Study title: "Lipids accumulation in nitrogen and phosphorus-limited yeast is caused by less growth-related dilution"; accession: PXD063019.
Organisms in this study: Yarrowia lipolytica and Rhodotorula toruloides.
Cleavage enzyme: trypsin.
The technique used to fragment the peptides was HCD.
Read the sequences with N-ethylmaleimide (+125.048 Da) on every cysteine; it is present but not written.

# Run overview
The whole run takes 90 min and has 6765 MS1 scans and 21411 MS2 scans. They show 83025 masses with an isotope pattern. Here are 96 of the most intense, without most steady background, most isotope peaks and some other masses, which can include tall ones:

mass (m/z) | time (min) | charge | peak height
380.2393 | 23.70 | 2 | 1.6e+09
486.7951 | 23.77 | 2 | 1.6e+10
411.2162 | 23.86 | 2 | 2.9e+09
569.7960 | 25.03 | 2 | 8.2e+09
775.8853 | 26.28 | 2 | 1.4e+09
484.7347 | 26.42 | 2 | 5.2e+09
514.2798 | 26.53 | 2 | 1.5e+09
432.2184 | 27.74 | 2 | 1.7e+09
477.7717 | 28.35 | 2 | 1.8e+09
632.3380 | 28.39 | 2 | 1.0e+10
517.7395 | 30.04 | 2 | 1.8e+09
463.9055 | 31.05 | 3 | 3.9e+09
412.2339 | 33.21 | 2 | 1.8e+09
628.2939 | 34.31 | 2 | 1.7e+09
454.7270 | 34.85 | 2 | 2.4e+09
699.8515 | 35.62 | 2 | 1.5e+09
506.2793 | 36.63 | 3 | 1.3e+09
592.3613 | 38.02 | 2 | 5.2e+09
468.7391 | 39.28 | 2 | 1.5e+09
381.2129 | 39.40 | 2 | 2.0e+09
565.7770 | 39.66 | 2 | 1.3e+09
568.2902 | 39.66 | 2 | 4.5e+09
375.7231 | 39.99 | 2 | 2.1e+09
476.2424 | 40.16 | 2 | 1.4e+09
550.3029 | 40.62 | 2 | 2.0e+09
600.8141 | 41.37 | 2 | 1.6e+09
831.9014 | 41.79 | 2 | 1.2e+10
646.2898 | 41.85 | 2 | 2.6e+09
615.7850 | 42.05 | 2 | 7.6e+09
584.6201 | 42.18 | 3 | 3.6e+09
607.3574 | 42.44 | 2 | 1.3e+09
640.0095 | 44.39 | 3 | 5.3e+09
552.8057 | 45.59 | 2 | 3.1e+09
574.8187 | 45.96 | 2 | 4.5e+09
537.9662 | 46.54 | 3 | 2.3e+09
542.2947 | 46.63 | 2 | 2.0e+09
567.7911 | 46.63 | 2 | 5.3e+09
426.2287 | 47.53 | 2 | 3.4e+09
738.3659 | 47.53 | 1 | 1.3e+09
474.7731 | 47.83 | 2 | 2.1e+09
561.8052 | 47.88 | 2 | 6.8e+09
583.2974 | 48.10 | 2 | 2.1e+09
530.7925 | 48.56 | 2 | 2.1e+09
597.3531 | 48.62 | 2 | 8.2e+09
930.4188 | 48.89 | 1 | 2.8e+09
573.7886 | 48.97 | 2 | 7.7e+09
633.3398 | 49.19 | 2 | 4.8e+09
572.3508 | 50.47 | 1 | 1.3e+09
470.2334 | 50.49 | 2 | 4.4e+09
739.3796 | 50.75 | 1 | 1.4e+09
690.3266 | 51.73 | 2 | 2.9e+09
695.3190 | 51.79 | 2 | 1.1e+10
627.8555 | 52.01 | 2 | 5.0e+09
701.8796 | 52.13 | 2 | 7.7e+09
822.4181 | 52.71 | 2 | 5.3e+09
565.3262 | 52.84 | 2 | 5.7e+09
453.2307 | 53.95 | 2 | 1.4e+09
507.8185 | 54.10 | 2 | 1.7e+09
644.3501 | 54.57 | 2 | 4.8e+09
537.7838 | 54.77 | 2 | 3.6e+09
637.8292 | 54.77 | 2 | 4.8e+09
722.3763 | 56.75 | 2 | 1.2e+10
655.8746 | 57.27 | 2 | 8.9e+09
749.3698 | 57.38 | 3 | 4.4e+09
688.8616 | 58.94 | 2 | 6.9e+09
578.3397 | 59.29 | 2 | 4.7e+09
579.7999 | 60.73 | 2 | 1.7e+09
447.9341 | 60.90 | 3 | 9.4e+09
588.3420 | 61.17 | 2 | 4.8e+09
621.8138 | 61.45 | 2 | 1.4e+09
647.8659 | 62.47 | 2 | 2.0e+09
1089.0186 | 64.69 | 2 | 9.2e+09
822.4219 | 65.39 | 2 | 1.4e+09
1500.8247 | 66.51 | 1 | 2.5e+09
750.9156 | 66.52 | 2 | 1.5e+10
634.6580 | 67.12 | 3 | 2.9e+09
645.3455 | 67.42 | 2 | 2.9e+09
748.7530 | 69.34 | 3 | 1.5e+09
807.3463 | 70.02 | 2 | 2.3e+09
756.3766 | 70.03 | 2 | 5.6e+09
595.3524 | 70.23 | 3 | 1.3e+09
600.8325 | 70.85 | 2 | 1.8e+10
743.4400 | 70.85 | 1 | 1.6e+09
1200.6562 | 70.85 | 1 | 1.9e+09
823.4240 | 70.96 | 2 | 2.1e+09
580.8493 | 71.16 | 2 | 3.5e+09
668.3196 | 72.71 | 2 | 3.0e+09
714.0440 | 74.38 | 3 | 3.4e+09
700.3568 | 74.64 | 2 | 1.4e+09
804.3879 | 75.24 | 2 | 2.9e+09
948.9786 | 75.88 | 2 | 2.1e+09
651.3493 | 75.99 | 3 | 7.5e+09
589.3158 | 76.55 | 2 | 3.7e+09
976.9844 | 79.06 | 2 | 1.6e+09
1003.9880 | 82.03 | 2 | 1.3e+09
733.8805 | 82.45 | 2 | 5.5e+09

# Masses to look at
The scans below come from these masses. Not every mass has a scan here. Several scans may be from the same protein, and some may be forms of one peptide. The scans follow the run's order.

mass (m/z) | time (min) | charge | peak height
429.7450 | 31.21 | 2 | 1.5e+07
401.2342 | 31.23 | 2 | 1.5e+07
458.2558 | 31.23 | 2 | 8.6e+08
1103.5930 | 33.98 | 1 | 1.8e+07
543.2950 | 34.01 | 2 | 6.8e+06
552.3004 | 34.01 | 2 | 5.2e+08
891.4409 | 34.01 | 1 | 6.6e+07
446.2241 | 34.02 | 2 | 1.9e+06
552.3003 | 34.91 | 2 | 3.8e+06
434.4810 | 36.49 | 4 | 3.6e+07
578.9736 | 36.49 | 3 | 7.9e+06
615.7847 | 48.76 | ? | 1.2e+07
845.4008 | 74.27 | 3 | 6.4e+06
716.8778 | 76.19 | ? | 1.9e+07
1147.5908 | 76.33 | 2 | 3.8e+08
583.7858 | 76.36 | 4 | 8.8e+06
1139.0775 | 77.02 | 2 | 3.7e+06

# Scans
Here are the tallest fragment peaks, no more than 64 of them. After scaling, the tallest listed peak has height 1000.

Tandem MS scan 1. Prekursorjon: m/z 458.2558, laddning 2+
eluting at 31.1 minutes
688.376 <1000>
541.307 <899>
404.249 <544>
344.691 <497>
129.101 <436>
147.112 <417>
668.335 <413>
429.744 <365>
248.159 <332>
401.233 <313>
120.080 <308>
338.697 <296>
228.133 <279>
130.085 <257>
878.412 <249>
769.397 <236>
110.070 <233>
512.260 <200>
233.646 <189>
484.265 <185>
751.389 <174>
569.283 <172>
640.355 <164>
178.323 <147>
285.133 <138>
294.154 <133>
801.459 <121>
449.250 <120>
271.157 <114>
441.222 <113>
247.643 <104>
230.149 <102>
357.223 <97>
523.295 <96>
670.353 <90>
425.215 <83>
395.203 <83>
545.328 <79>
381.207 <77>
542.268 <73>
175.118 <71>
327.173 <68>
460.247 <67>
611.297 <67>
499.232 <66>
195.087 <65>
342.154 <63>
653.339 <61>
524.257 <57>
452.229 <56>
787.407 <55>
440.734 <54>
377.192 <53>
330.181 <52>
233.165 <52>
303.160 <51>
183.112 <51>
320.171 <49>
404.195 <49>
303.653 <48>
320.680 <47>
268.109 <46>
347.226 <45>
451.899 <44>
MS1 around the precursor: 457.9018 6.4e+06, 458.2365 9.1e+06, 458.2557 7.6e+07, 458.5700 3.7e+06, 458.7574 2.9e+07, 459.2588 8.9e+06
First choice: GGLFHGVTK, 99%
From: acetylglutamate kinase (FGENESH: predicted gene_10.67, A0A0K3CIA0)
Peak annotations:
m/z 110.070: immonium H
m/z 120.080: immonium F
m/z 129.101: y1-H2O
m/z 130.085: y1-NH3
m/z 147.112: y1
m/z 195.087: internal HG
m/z 228.133: b3
m/z 230.149: y2-H2O
m/z 248.159: y2
m/z 271.157: y5²⁺
m/z 285.133: internal FH
m/z 294.154: internal HGV
m/z 342.154: internal FHG
m/z 344.691: y6²⁺
m/z 347.226: y3
m/z 395.203: internal HGVT
m/z 401.233: y7²⁺
m/z 404.249: y4
m/z 429.744: y8²⁺
m/z 441.222: internal FHGV
m/z 449.250: precursor-H2O²⁺
m/z 484.265: a5
m/z 512.260: b5
m/z 523.295: y5-H2O
m/z 541.307: y5
m/z 569.283: b6
m/z 688.376: y6
m/z 751.389: b8-H2O
m/z 769.397: b8
m/z 801.459: y7

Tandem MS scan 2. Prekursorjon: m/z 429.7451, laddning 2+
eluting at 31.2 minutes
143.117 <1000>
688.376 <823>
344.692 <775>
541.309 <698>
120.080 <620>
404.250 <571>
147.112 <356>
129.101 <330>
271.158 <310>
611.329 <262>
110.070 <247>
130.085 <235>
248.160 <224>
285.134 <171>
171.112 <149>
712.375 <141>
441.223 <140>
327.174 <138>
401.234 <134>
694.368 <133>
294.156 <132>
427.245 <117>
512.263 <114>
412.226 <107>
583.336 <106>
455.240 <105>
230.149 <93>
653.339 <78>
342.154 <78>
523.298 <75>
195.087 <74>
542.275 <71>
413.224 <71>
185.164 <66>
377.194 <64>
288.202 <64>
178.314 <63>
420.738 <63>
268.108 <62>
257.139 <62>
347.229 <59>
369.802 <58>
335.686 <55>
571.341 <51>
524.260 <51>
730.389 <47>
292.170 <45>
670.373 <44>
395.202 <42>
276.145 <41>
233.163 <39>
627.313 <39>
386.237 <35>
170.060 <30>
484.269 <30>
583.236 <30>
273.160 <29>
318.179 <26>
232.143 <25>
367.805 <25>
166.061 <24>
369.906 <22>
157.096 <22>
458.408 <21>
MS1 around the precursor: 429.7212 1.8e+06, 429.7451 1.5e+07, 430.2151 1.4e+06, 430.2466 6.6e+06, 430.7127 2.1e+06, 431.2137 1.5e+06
Against scan 1, this peptide measures about 57.02 Da lighter. The two peak together, so the shorter may have broken off the longer in the ion source. Shared peaks include scan 1's y2, y3, y4, y5, y5²⁺, y6, y6²⁺ and y7²⁺. Moved by the same mass: that scan's b3 to 171.112 (b2 here), b5 to 455.240 (b4 here), b6 to 512.263 (b5 here), b8 to 712.375 (b7 here).
First choice: GLFHGVTK, 99%
From: acetylglutamate kinase (FGENESH: predicted gene_10.67, A0A0K3CIA0)
Peak annotations:
m/z 110.070: immonium H
m/z 120.080: immonium F
m/z 129.101: y1-H2O
m/z 130.085: y1-NH3
m/z 143.117: a2
m/z 147.112: y1
m/z 157.096: internal GV
m/z 171.112: b2
m/z 195.087: internal HG
m/z 230.149: y2-H2O
m/z 248.160: y2
m/z 257.139: internal FH-CO
m/z 271.158: y5²⁺
m/z 285.134: internal FH
m/z 294.156: internal HGV
m/z 318.179: b3
m/z 335.686: y6-H2O²⁺
m/z 342.154: internal FHG
m/z 344.692: y6²⁺
m/z 347.229: y3
m/z 386.237: y4-H2O
m/z 395.202: internal HGVT
m/z 401.234: y7²⁺
m/z 404.250: y4
m/z 420.738: precursor-H2O²⁺
m/z 427.245: a4
m/z 441.223: internal FHGV
m/z 455.240: b4
m/z 484.269: a5
m/z 512.263: b5
m/z 523.298: y5-H2O
m/z 541.309: y5
m/z 583.336: a6
m/z 611.329: b6
m/z 688.376: y6
m/z 694.368: b7-H2O
m/z 712.375: b7

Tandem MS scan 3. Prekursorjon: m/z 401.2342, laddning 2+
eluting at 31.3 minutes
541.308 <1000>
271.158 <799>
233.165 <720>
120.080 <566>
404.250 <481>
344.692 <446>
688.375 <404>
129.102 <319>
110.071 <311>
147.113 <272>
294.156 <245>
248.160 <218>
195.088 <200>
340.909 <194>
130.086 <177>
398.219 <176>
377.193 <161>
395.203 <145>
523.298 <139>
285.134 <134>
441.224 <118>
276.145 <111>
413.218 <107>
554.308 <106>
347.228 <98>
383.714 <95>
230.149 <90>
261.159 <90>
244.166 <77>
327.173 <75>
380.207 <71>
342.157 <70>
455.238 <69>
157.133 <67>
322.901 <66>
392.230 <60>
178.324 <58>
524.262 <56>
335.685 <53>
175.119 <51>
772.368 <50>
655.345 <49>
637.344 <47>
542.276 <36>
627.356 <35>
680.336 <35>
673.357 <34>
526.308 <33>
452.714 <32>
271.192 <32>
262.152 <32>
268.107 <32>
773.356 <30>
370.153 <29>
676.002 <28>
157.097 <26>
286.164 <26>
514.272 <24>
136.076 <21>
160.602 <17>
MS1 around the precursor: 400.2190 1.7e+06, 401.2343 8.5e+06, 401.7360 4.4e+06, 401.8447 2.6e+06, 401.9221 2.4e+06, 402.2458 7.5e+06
Against scan 2, the neutral mass is about 57.02 Da lighter. The two peak together, so the shorter may have broken off the longer in the ion source. Shared peaks include that scan's y1, y2, y3, y4, y5, y5²⁺, y6 and y6²⁺. Shifted by that mass: that scan's b3 to 261.159 (b2 here), b4 to 398.219 (b3 here), b5 to 455.238 (b4 here), b6 to 554.308 (b5 here).
First choice: LFHGVTK, 99%
From: acetylglutamate kinase (FGENESH: predicted gene_10.67, A0A0K3CIA0)
Peak annotations:
m/z 110.071: immonium H
m/z 120.080: immonium F
m/z 129.102: y1-H2O
m/z 130.086: y1-NH3
m/z 147.113: y1
m/z 157.097: internal GV
m/z 195.088: internal HG
m/z 230.149: y2-H2O
m/z 233.165: a2
m/z 248.160: y2
m/z 261.159: b2
m/z 262.152: y5-H2O²⁺
m/z 271.158: y5²⁺
m/z 285.134: internal FH
m/z 294.156: internal HGV
m/z 335.685: y6-H2O²⁺
m/z 342.157: internal FHG
m/z 344.692: y6²⁺
m/z 347.228: y3
m/z 380.207: b3-H2O
m/z 392.230: precursor-H2O²⁺
m/z 395.203: internal HGVT
m/z 398.219: b3
m/z 404.250: y4
m/z 441.224: internal FHGV
m/z 455.238: b4
m/z 523.298: y5-H2O
m/z 541.308: y5
m/z 554.308: b5
m/z 637.344: b6-H2O
m/z 688.375: y6

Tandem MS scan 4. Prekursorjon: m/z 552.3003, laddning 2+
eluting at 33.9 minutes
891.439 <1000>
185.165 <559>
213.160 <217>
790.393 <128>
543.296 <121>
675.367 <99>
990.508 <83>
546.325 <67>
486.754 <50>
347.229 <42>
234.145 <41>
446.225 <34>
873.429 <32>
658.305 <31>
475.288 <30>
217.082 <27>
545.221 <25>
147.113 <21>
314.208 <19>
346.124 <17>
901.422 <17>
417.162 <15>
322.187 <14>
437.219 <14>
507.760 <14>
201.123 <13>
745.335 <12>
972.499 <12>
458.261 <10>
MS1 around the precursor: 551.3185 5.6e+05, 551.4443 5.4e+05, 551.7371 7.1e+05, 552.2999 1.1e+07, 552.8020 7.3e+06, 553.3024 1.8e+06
First choice: LVTDEAQLSK, 99%
From: acetylglutamate kinase (FGENESH: predicted gene_10.67, A0A0K3CIA0)
Peak annotations:
m/z 147.113: y1
m/z 185.165: a2
m/z 201.123: internal VT
m/z 213.160: b2
m/z 217.082: internal TD
m/z 234.145: y2
m/z 314.208: b3
m/z 346.124: internal TDE
m/z 347.229: y3
m/z 417.162: internal TDEA
m/z 437.219: y8-H2O²⁺
m/z 446.225: y8²⁺
m/z 458.261: y4-NH3
m/z 475.288: y4
m/z 486.754: y9-H2O²⁺
m/z 543.296: precursor-H2O²⁺
m/z 546.325: y5
m/z 675.367: y6
m/z 790.393: y7
m/z 873.429: y8-H2O
m/z 891.439: y8
m/z 972.499: y9-H2O
m/z 990.508: y9

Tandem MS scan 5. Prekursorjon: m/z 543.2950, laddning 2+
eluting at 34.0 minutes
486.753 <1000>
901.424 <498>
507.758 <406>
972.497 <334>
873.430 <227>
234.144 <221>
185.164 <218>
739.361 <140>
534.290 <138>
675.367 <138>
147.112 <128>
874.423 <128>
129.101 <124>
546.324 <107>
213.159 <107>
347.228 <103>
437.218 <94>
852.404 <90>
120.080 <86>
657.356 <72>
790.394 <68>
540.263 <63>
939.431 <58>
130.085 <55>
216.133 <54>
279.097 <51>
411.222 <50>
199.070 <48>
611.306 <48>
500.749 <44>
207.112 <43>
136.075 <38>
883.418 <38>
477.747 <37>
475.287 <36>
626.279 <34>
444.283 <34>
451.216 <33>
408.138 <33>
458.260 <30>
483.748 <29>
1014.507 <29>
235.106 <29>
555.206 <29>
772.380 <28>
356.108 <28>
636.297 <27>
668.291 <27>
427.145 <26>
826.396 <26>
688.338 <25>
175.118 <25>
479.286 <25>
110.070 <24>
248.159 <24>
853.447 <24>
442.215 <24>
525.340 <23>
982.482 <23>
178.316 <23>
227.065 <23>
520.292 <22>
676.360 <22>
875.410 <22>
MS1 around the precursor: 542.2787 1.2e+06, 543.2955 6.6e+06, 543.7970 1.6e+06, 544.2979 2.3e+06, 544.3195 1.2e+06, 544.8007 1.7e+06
Relative to scan 4, the neutral mass is about 18.01 Da lighter. Recurring here: that scan's b2, y1, y2, y3, y4, y5, y6 and y7. Shifted by that mass, divided by the ion's charge: scan 4's y8 to 873.430, y8²⁺ to 437.218, y9 to 972.497.
First choice: LVT[Dehydrated]DEAQLSK, 85%
From: acetylglutamate kinase (FGENESH: predicted gene_10.67, A0A0K3CIA0)
Peak annotations:
m/z 129.101: y1-H2O
m/z 130.085: y1-NH3
m/z 147.112: y1
m/z 185.164: a2
m/z 199.070: internal T[Dehydrated]D
m/z 213.159: b2
m/z 216.133: y2-H2O
m/z 234.144: y2
m/z 347.228: y3
m/z 411.222: b4
m/z 437.218: y8²⁺
m/z 458.260: y4-NH3
m/z 475.287: y4
m/z 477.747: y9-H2O²⁺
m/z 486.753: y9²⁺
m/z 534.290: precursor-H2O²⁺
m/z 540.263: b5
m/z 546.324: y5
m/z 611.306: b6
m/z 657.356: y6-H2O
m/z 675.367: y6
m/z 739.361: b7
m/z 772.380: y7-H2O
m/z 790.394: y7
m/z 873.430: y8
m/z 972.497: y9

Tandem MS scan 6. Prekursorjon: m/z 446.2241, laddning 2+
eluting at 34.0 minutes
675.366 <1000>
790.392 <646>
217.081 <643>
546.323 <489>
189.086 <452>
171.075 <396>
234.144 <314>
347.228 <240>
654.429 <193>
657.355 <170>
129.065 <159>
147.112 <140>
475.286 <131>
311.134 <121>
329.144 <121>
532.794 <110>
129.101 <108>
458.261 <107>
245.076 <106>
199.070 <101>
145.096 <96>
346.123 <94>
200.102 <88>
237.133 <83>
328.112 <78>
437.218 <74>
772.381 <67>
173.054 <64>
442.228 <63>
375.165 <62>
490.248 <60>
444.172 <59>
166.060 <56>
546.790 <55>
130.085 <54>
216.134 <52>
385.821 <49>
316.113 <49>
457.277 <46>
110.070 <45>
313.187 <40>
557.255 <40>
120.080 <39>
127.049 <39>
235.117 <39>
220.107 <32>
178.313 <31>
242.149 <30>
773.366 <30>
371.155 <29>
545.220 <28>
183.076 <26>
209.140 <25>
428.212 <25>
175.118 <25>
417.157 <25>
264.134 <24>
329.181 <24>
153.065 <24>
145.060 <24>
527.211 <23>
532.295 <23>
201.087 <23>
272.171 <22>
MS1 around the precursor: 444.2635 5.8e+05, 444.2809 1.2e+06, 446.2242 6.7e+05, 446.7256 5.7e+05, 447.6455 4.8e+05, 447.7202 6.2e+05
Against scan 4, the neutral mass is about 212.15 Da lighter. The two peak together, so the shorter may have broken off the longer in the ion source. The peaks in common include that scan's y1, y2, y3, y4, y5, y6 and y7.
First choice: TDEAQLSK, 99%
From: acetylglutamate kinase (FGENESH: predicted gene_10.67, A0A0K3CIA0)
Peak annotations:
m/z 129.101: y1-H2O
m/z 130.085: y1-NH3
m/z 147.112: y1
m/z 183.076: internal EA-H2O
m/z 189.086: a2
m/z 199.070: b2-H2O
m/z 200.102: internal AQ
m/z 201.087: internal EA
m/z 216.134: y2-H2O
m/z 217.081: b2
m/z 234.144: y2
m/z 242.149: internal QL
m/z 245.076: internal DE
m/z 311.134: internal EAQ-H2O
m/z 313.187: internal AQL
m/z 316.113: internal DEA
m/z 328.112: b3-H2O
m/z 329.144: internal EAQ
m/z 329.181: y6-H2O²⁺
m/z 346.123: b3
m/z 347.228: y3
m/z 417.157: b4
m/z 437.218: precursor-H2O²⁺
m/z 442.228: internal EAQL
m/z 444.172: internal DEAQ
m/z 457.277: y4-H2O
m/z 458.261: y4-NH3
m/z 475.286: y4
m/z 527.211: b5-H2O
m/z 545.220: b5
m/z 546.323: y5
m/z 657.355: y6-H2O
m/z 675.366: y6
m/z 772.381: y7-H2O
m/z 773.366: y7-NH3
m/z 790.392: y7

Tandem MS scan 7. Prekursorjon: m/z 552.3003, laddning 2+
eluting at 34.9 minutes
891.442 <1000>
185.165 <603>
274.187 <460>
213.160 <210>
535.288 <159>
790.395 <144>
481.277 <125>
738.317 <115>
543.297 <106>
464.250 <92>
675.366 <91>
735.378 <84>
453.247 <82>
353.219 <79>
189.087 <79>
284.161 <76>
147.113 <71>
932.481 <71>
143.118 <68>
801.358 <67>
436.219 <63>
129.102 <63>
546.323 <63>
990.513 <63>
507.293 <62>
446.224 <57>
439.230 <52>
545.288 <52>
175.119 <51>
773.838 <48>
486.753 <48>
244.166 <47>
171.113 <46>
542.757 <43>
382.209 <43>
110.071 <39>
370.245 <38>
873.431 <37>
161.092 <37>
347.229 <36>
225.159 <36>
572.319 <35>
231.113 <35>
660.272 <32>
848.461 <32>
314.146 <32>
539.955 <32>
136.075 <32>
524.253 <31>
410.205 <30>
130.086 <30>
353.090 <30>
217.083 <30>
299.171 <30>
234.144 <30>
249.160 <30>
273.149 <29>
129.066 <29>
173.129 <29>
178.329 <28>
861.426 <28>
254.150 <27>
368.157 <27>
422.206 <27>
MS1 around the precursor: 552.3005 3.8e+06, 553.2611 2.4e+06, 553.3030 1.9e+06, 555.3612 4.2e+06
Same precursor as scan 4. Shared peaks include that scan's y2, y3, y5, y6, y7, y8, y8²⁺ and y9.
First choice: LVTDEAQLSK, 99%
From: acetylglutamate kinase (FGENESH: predicted gene_10.67, A0A0K3CIA0)
Peak annotations:
m/z 129.102: y1-H2O
m/z 130.086: y1-NH3
m/z 147.113: y1
m/z 185.165: a2
m/z 189.087: internal TD-CO
m/z 213.160: b2
m/z 217.083: internal TD
m/z 234.144: y2
m/z 347.229: y3
m/z 446.224: y8²⁺
m/z 486.753: y9-H2O²⁺
m/z 543.297: precursor-H2O²⁺
m/z 546.323: y5
m/z 675.366: y6
m/z 790.395: y7
m/z 873.431: y8-H2O
m/z 891.442: y8
m/z 990.513: y9

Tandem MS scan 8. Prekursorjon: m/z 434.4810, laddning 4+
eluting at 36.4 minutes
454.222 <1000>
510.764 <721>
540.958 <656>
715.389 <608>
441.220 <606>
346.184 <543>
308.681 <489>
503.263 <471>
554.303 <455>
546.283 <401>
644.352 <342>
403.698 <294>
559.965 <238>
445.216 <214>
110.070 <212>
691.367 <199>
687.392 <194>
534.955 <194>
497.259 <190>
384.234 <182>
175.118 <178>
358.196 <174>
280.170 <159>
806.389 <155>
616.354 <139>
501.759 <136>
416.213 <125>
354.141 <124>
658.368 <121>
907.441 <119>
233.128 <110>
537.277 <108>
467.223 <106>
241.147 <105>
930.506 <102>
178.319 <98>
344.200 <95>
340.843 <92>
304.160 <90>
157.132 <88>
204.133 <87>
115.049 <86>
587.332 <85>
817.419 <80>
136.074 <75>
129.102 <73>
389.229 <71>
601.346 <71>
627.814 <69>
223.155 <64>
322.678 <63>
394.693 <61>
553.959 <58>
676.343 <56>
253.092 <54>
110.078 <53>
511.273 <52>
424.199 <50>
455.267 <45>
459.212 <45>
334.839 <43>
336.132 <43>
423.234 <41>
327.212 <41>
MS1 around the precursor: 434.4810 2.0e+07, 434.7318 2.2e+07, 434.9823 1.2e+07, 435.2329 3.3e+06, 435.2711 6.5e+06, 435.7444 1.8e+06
First choice: GGIRPYALTDHIHER, 99%
From: acetylglutamate kinase (FGENESH: predicted gene_10.67, A0A0K3CIA0)
Peak annotations:
m/z 110.070: immonium H
m/z 115.049: b2
m/z 136.074: immonium Y
m/z 175.118: y1
m/z 241.147: b5²⁺
m/z 253.092: internal DH
m/z 304.160: y2
m/z 322.678: b6²⁺
m/z 327.212: internal GIR
m/z 336.132: internal TDH-H2O
m/z 340.843: y8³⁺
m/z 346.184: y5²⁺
m/z 354.141: internal TDH
m/z 358.196: b7²⁺
m/z 384.234: b4
m/z 394.693: y6-H2O²⁺
m/z 403.698: y6²⁺
m/z 424.199: y3-NH3
m/z 441.220: y3
m/z 445.216: y7-H2O²⁺
m/z 454.222: y7²⁺
m/z 467.223: internal LTDH
m/z 501.759: y8-H2O²⁺
m/z 503.263: y12³⁺
m/z 510.764: y8²⁺
m/z 537.277: y4-NH3
m/z 540.958: y13³⁺
m/z 546.283: y9²⁺
m/z 554.303: y4
m/z 559.965: y14³⁺
m/z 616.354: a6
m/z 627.814: y10²⁺
m/z 644.352: b6
m/z 676.343: y11²⁺
m/z 687.392: a7
m/z 691.367: y5
m/z 715.389: b7
m/z 806.389: y6
m/z 907.441: y7

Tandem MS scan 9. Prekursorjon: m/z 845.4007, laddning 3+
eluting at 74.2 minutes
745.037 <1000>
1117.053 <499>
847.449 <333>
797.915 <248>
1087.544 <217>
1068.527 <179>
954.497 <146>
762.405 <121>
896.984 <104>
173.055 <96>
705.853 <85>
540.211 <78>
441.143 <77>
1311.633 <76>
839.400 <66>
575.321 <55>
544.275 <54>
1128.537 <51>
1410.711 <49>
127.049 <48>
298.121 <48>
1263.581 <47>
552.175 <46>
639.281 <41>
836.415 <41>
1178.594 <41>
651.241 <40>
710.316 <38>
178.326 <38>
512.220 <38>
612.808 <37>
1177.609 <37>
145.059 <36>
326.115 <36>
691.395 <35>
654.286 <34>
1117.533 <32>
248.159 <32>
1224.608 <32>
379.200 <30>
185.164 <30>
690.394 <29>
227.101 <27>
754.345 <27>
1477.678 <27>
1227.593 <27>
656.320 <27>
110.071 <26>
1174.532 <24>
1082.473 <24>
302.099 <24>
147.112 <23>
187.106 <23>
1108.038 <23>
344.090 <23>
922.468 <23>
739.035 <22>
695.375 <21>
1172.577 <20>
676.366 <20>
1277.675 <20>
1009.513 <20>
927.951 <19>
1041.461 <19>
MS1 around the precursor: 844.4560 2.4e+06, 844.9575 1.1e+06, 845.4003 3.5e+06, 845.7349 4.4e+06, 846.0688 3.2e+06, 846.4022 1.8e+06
First choice: GDEPCDVVAIVSHPEGQTPVMTK, 99%
From: acetylglutamate kinase (FGENESH: predicted gene_10.67, A0A0K3CIA0)
Peak annotations:
m/z 110.071: immonium H
m/z 145.059: a2
m/z 147.112: y1
m/z 173.055: b2
m/z 187.106: internal VS
m/z 227.101: internal EP
m/z 248.159: y2
m/z 298.121: internal PC-CO
m/z 302.099: b3
m/z 326.115: internal PC
m/z 344.090: internal CD
m/z 379.200: y3
m/z 441.143: internal PCD
m/z 540.211: internal PCDV
m/z 544.275: y10²⁺
m/z 575.321: y5
m/z 612.808: y11²⁺
m/z 639.281: internal PCDVV
m/z 656.320: y12²⁺
m/z 676.366: y6
m/z 705.853: y13²⁺
m/z 710.316: internal PCDVVA
m/z 745.037: y20³⁺
m/z 762.405: y14²⁺
m/z 797.915: y15²⁺
m/z 839.400: precursor-H2O³⁺
m/z 847.449: y16²⁺
m/z 896.984: y17²⁺
m/z 954.497: y18²⁺
m/z 1068.527: y19²⁺
m/z 1087.544: y10
m/z 1108.038: y20-H2O²⁺
m/z 1117.053: y20²⁺
m/z 1172.577: y21-H2O²⁺
m/z 1224.608: y11
m/z 1311.633: y12
m/z 1410.711: y13

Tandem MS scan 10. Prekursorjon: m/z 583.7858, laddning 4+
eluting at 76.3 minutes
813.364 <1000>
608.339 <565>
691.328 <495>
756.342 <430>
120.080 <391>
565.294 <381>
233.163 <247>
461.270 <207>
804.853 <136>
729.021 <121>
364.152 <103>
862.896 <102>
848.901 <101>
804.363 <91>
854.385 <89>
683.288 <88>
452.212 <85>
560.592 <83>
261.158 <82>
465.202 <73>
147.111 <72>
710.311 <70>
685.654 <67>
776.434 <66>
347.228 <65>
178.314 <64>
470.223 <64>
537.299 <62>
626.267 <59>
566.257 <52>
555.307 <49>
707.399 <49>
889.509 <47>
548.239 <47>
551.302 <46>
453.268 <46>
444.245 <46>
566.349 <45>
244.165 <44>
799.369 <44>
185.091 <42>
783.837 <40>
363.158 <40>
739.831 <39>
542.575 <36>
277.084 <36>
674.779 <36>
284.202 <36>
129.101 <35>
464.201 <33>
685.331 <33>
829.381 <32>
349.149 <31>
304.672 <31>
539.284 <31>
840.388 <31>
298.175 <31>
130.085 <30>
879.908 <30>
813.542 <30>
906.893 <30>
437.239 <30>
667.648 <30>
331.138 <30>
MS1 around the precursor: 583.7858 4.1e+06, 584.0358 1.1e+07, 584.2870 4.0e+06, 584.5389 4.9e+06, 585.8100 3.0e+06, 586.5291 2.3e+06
First choice: FLANQTAIQNGVTDNVFNSIK and a calcium ion in place of two protons (+37.947 Da), position not fixed by the fragments, 40%
From: acetylglutamate kinase (FGENESH: predicted gene_10.67, A0A0K3CIA0), if the peptide is right
Peak annotations:
m/z 120.080: immonium F
m/z 129.101: y1-H2O
m/z 130.085: y1-NH3
m/z 147.111: y1
m/z 233.163: a2
m/z 261.158: b2
m/z 304.672: y5²⁺
m/z 331.138: internal FNS-H2O
m/z 347.228: y3
m/z 349.149: internal FNS
m/z 444.245: y4-NH3
m/z 461.270: y4
m/z 608.339: y5
m/z 707.399: y6
m/z 829.381: y15²⁺
m/z 879.908: y16²⁺

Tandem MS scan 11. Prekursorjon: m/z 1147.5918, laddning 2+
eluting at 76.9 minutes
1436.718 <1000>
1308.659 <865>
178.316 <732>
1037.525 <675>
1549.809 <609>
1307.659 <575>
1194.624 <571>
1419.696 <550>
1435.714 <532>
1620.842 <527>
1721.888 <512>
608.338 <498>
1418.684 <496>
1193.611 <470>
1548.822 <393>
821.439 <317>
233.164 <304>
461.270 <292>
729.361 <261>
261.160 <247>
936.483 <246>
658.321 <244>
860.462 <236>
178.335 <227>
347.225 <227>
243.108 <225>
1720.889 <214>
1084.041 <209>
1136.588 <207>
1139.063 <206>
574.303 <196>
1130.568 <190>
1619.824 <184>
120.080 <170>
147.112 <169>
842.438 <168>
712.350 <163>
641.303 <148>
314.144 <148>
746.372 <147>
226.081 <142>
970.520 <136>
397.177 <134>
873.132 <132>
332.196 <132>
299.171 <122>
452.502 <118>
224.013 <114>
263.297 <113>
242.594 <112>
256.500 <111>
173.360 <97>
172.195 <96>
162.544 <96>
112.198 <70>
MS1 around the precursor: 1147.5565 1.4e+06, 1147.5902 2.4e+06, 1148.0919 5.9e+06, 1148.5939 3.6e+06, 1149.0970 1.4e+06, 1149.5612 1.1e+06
First choice: FLANQTAIQNGVTDNVFNSIK, 99%
From: acetylglutamate kinase (FGENESH: predicted gene_10.67, A0A0K3CIA0)
Peak annotations:
m/z 120.080: immonium F
m/z 147.112: y1
m/z 233.164: a2
m/z 243.108: internal NQ
m/z 261.160: b2
m/z 299.171: internal LAN
m/z 314.144: internal ANQ
m/z 332.196: b3
m/z 347.225: y3
m/z 461.270: y4
m/z 574.303: b5
m/z 608.338: y5
m/z 658.321: b6-NH3
m/z 729.361: b7-NH3
m/z 746.372: b7
m/z 821.439: y7
m/z 842.438: b8-NH3
m/z 936.483: y8
m/z 1037.525: y9
m/z 1136.588: y10
m/z 1139.063: precursor-NH3²⁺
m/z 1193.611: y11
m/z 1194.624: y11 13C
m/z 1307.659: y12
m/z 1308.659: y12 13C
m/z 1418.684: y13-NH3
m/z 1419.696: y13-NH3 13C
m/z 1435.714: y13
m/z 1548.822: y14
m/z 1619.824: y15
m/z 1720.889: y16

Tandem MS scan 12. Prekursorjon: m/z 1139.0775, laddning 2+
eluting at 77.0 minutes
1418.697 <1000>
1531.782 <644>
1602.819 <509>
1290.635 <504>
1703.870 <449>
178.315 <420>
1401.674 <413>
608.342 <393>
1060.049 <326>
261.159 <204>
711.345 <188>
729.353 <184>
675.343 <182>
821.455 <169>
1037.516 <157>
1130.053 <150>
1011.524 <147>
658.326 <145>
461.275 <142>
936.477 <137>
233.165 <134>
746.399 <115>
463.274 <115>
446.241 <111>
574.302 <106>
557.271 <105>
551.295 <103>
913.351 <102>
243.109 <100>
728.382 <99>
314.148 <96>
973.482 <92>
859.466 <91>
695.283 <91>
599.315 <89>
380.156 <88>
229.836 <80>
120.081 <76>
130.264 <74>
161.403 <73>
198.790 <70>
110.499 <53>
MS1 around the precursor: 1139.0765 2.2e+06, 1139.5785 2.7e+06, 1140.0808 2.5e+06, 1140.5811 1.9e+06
Against scan 11, this peptide measures about 17.03 Da lighter. Shared peaks include that scan's b2, b5, y4, y5, y7, y8 and y9. Shifted by that mass: that scan's y12 to 1290.635, y13 to 1418.697, y14 to 1531.782, y15 to 1602.819, y16 to 1703.870.
First choice: FLANQTAIQN[Ammonia-loss]GVTDNVFNSIK, 70%
From: acetylglutamate kinase (FGENESH: predicted gene_10.67, A0A0K3CIA0), if the peptide is right
Peak annotations:
m/z 120.081: immonium F
m/z 233.165: a2
m/z 243.109: internal NQ
m/z 261.159: b2
m/z 314.148: internal ANQ
m/z 446.241: b4
m/z 461.275: y4
m/z 557.271: b5-NH3
m/z 574.302: b5
m/z 608.342: y5
m/z 658.326: b6-NH3
m/z 675.343: b6
m/z 728.382: b7-H2O
m/z 729.353: b7-NH3
m/z 821.455: y7
m/z 859.466: b8
m/z 936.477: y8
m/z 973.482: y18²⁺
m/z 1037.516: y9
m/z 1290.635: y12
m/z 1401.674: y13-NH3
m/z 1418.697: y13
m/z 1531.782: y14
m/z 1602.819: y15
m/z 1703.870: y16

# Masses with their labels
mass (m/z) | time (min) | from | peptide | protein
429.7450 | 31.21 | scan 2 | GLFHGVTK | acetylglutamate kinase (A0A0K3CIA0)
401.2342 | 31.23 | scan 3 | LFHGVTK | acetylglutamate kinase (A0A0K3CIA0)
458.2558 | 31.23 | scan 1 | GGLFHGVTK | acetylglutamate kinase (A0A0K3CIA0)
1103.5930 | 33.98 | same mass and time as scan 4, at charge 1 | LVTDEAQLSK | acetylglutamate kinase (A0A0K3CIA0)
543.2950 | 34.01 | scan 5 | LVT[Dehydrated]DEAQLSK | acetylglutamate kinase (A0A0K3CIA0)
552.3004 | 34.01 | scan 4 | LVTDEAQLSK | acetylglutamate kinase (A0A0K3CIA0)
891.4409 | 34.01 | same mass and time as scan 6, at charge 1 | TDEAQLSK | acetylglutamate kinase (A0A0K3CIA0)
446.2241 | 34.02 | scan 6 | TDEAQLSK | acetylglutamate kinase (A0A0K3CIA0)
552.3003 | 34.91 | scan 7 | LVTDEAQLSK | acetylglutamate kinase (A0A0K3CIA0)
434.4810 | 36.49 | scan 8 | GGIRPYALTDHIHER | acetylglutamate kinase (A0A0K3CIA0)
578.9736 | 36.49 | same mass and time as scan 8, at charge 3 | GGIRPYALTDHIHER | acetylglutamate kinase (A0A0K3CIA0)
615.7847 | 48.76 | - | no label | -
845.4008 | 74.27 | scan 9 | GDEPCDVVAIVSHPEGQTPVMTK | acetylglutamate kinase (A0A0K3CIA0)
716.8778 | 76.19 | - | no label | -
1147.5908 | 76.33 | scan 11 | FLANQTAIQNGVTDNVFNSIK | acetylglutamate kinase (A0A0K3CIA0)
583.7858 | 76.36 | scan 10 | FLANQTAIQNGVTDNVFNSIK with a calcium ion in place of two protons (+37.947 Da) (unlocalised) (only a guess) | acetylglutamate kinase (A0A0K3CIA0), if the peptide is right
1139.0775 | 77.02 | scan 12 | FLANQTAIQN[Ammonia-loss]GVTDNVFNSIK (uncertain) | acetylglutamate kinase (A0A0K3CIA0), if the peptide is right

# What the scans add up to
- Scans 1, 2, 3, 4, 5, 6, 7, 8, 9 and 11: 8 peptides of acetylglutamate kinase (FGENESH: predicted gene_10.67, A0A0K3CIA0). These scans cover residues 280-288, 411-454, 759-773 and 782-791 of its 909 residues. Scans 10 and 12 may belong here too.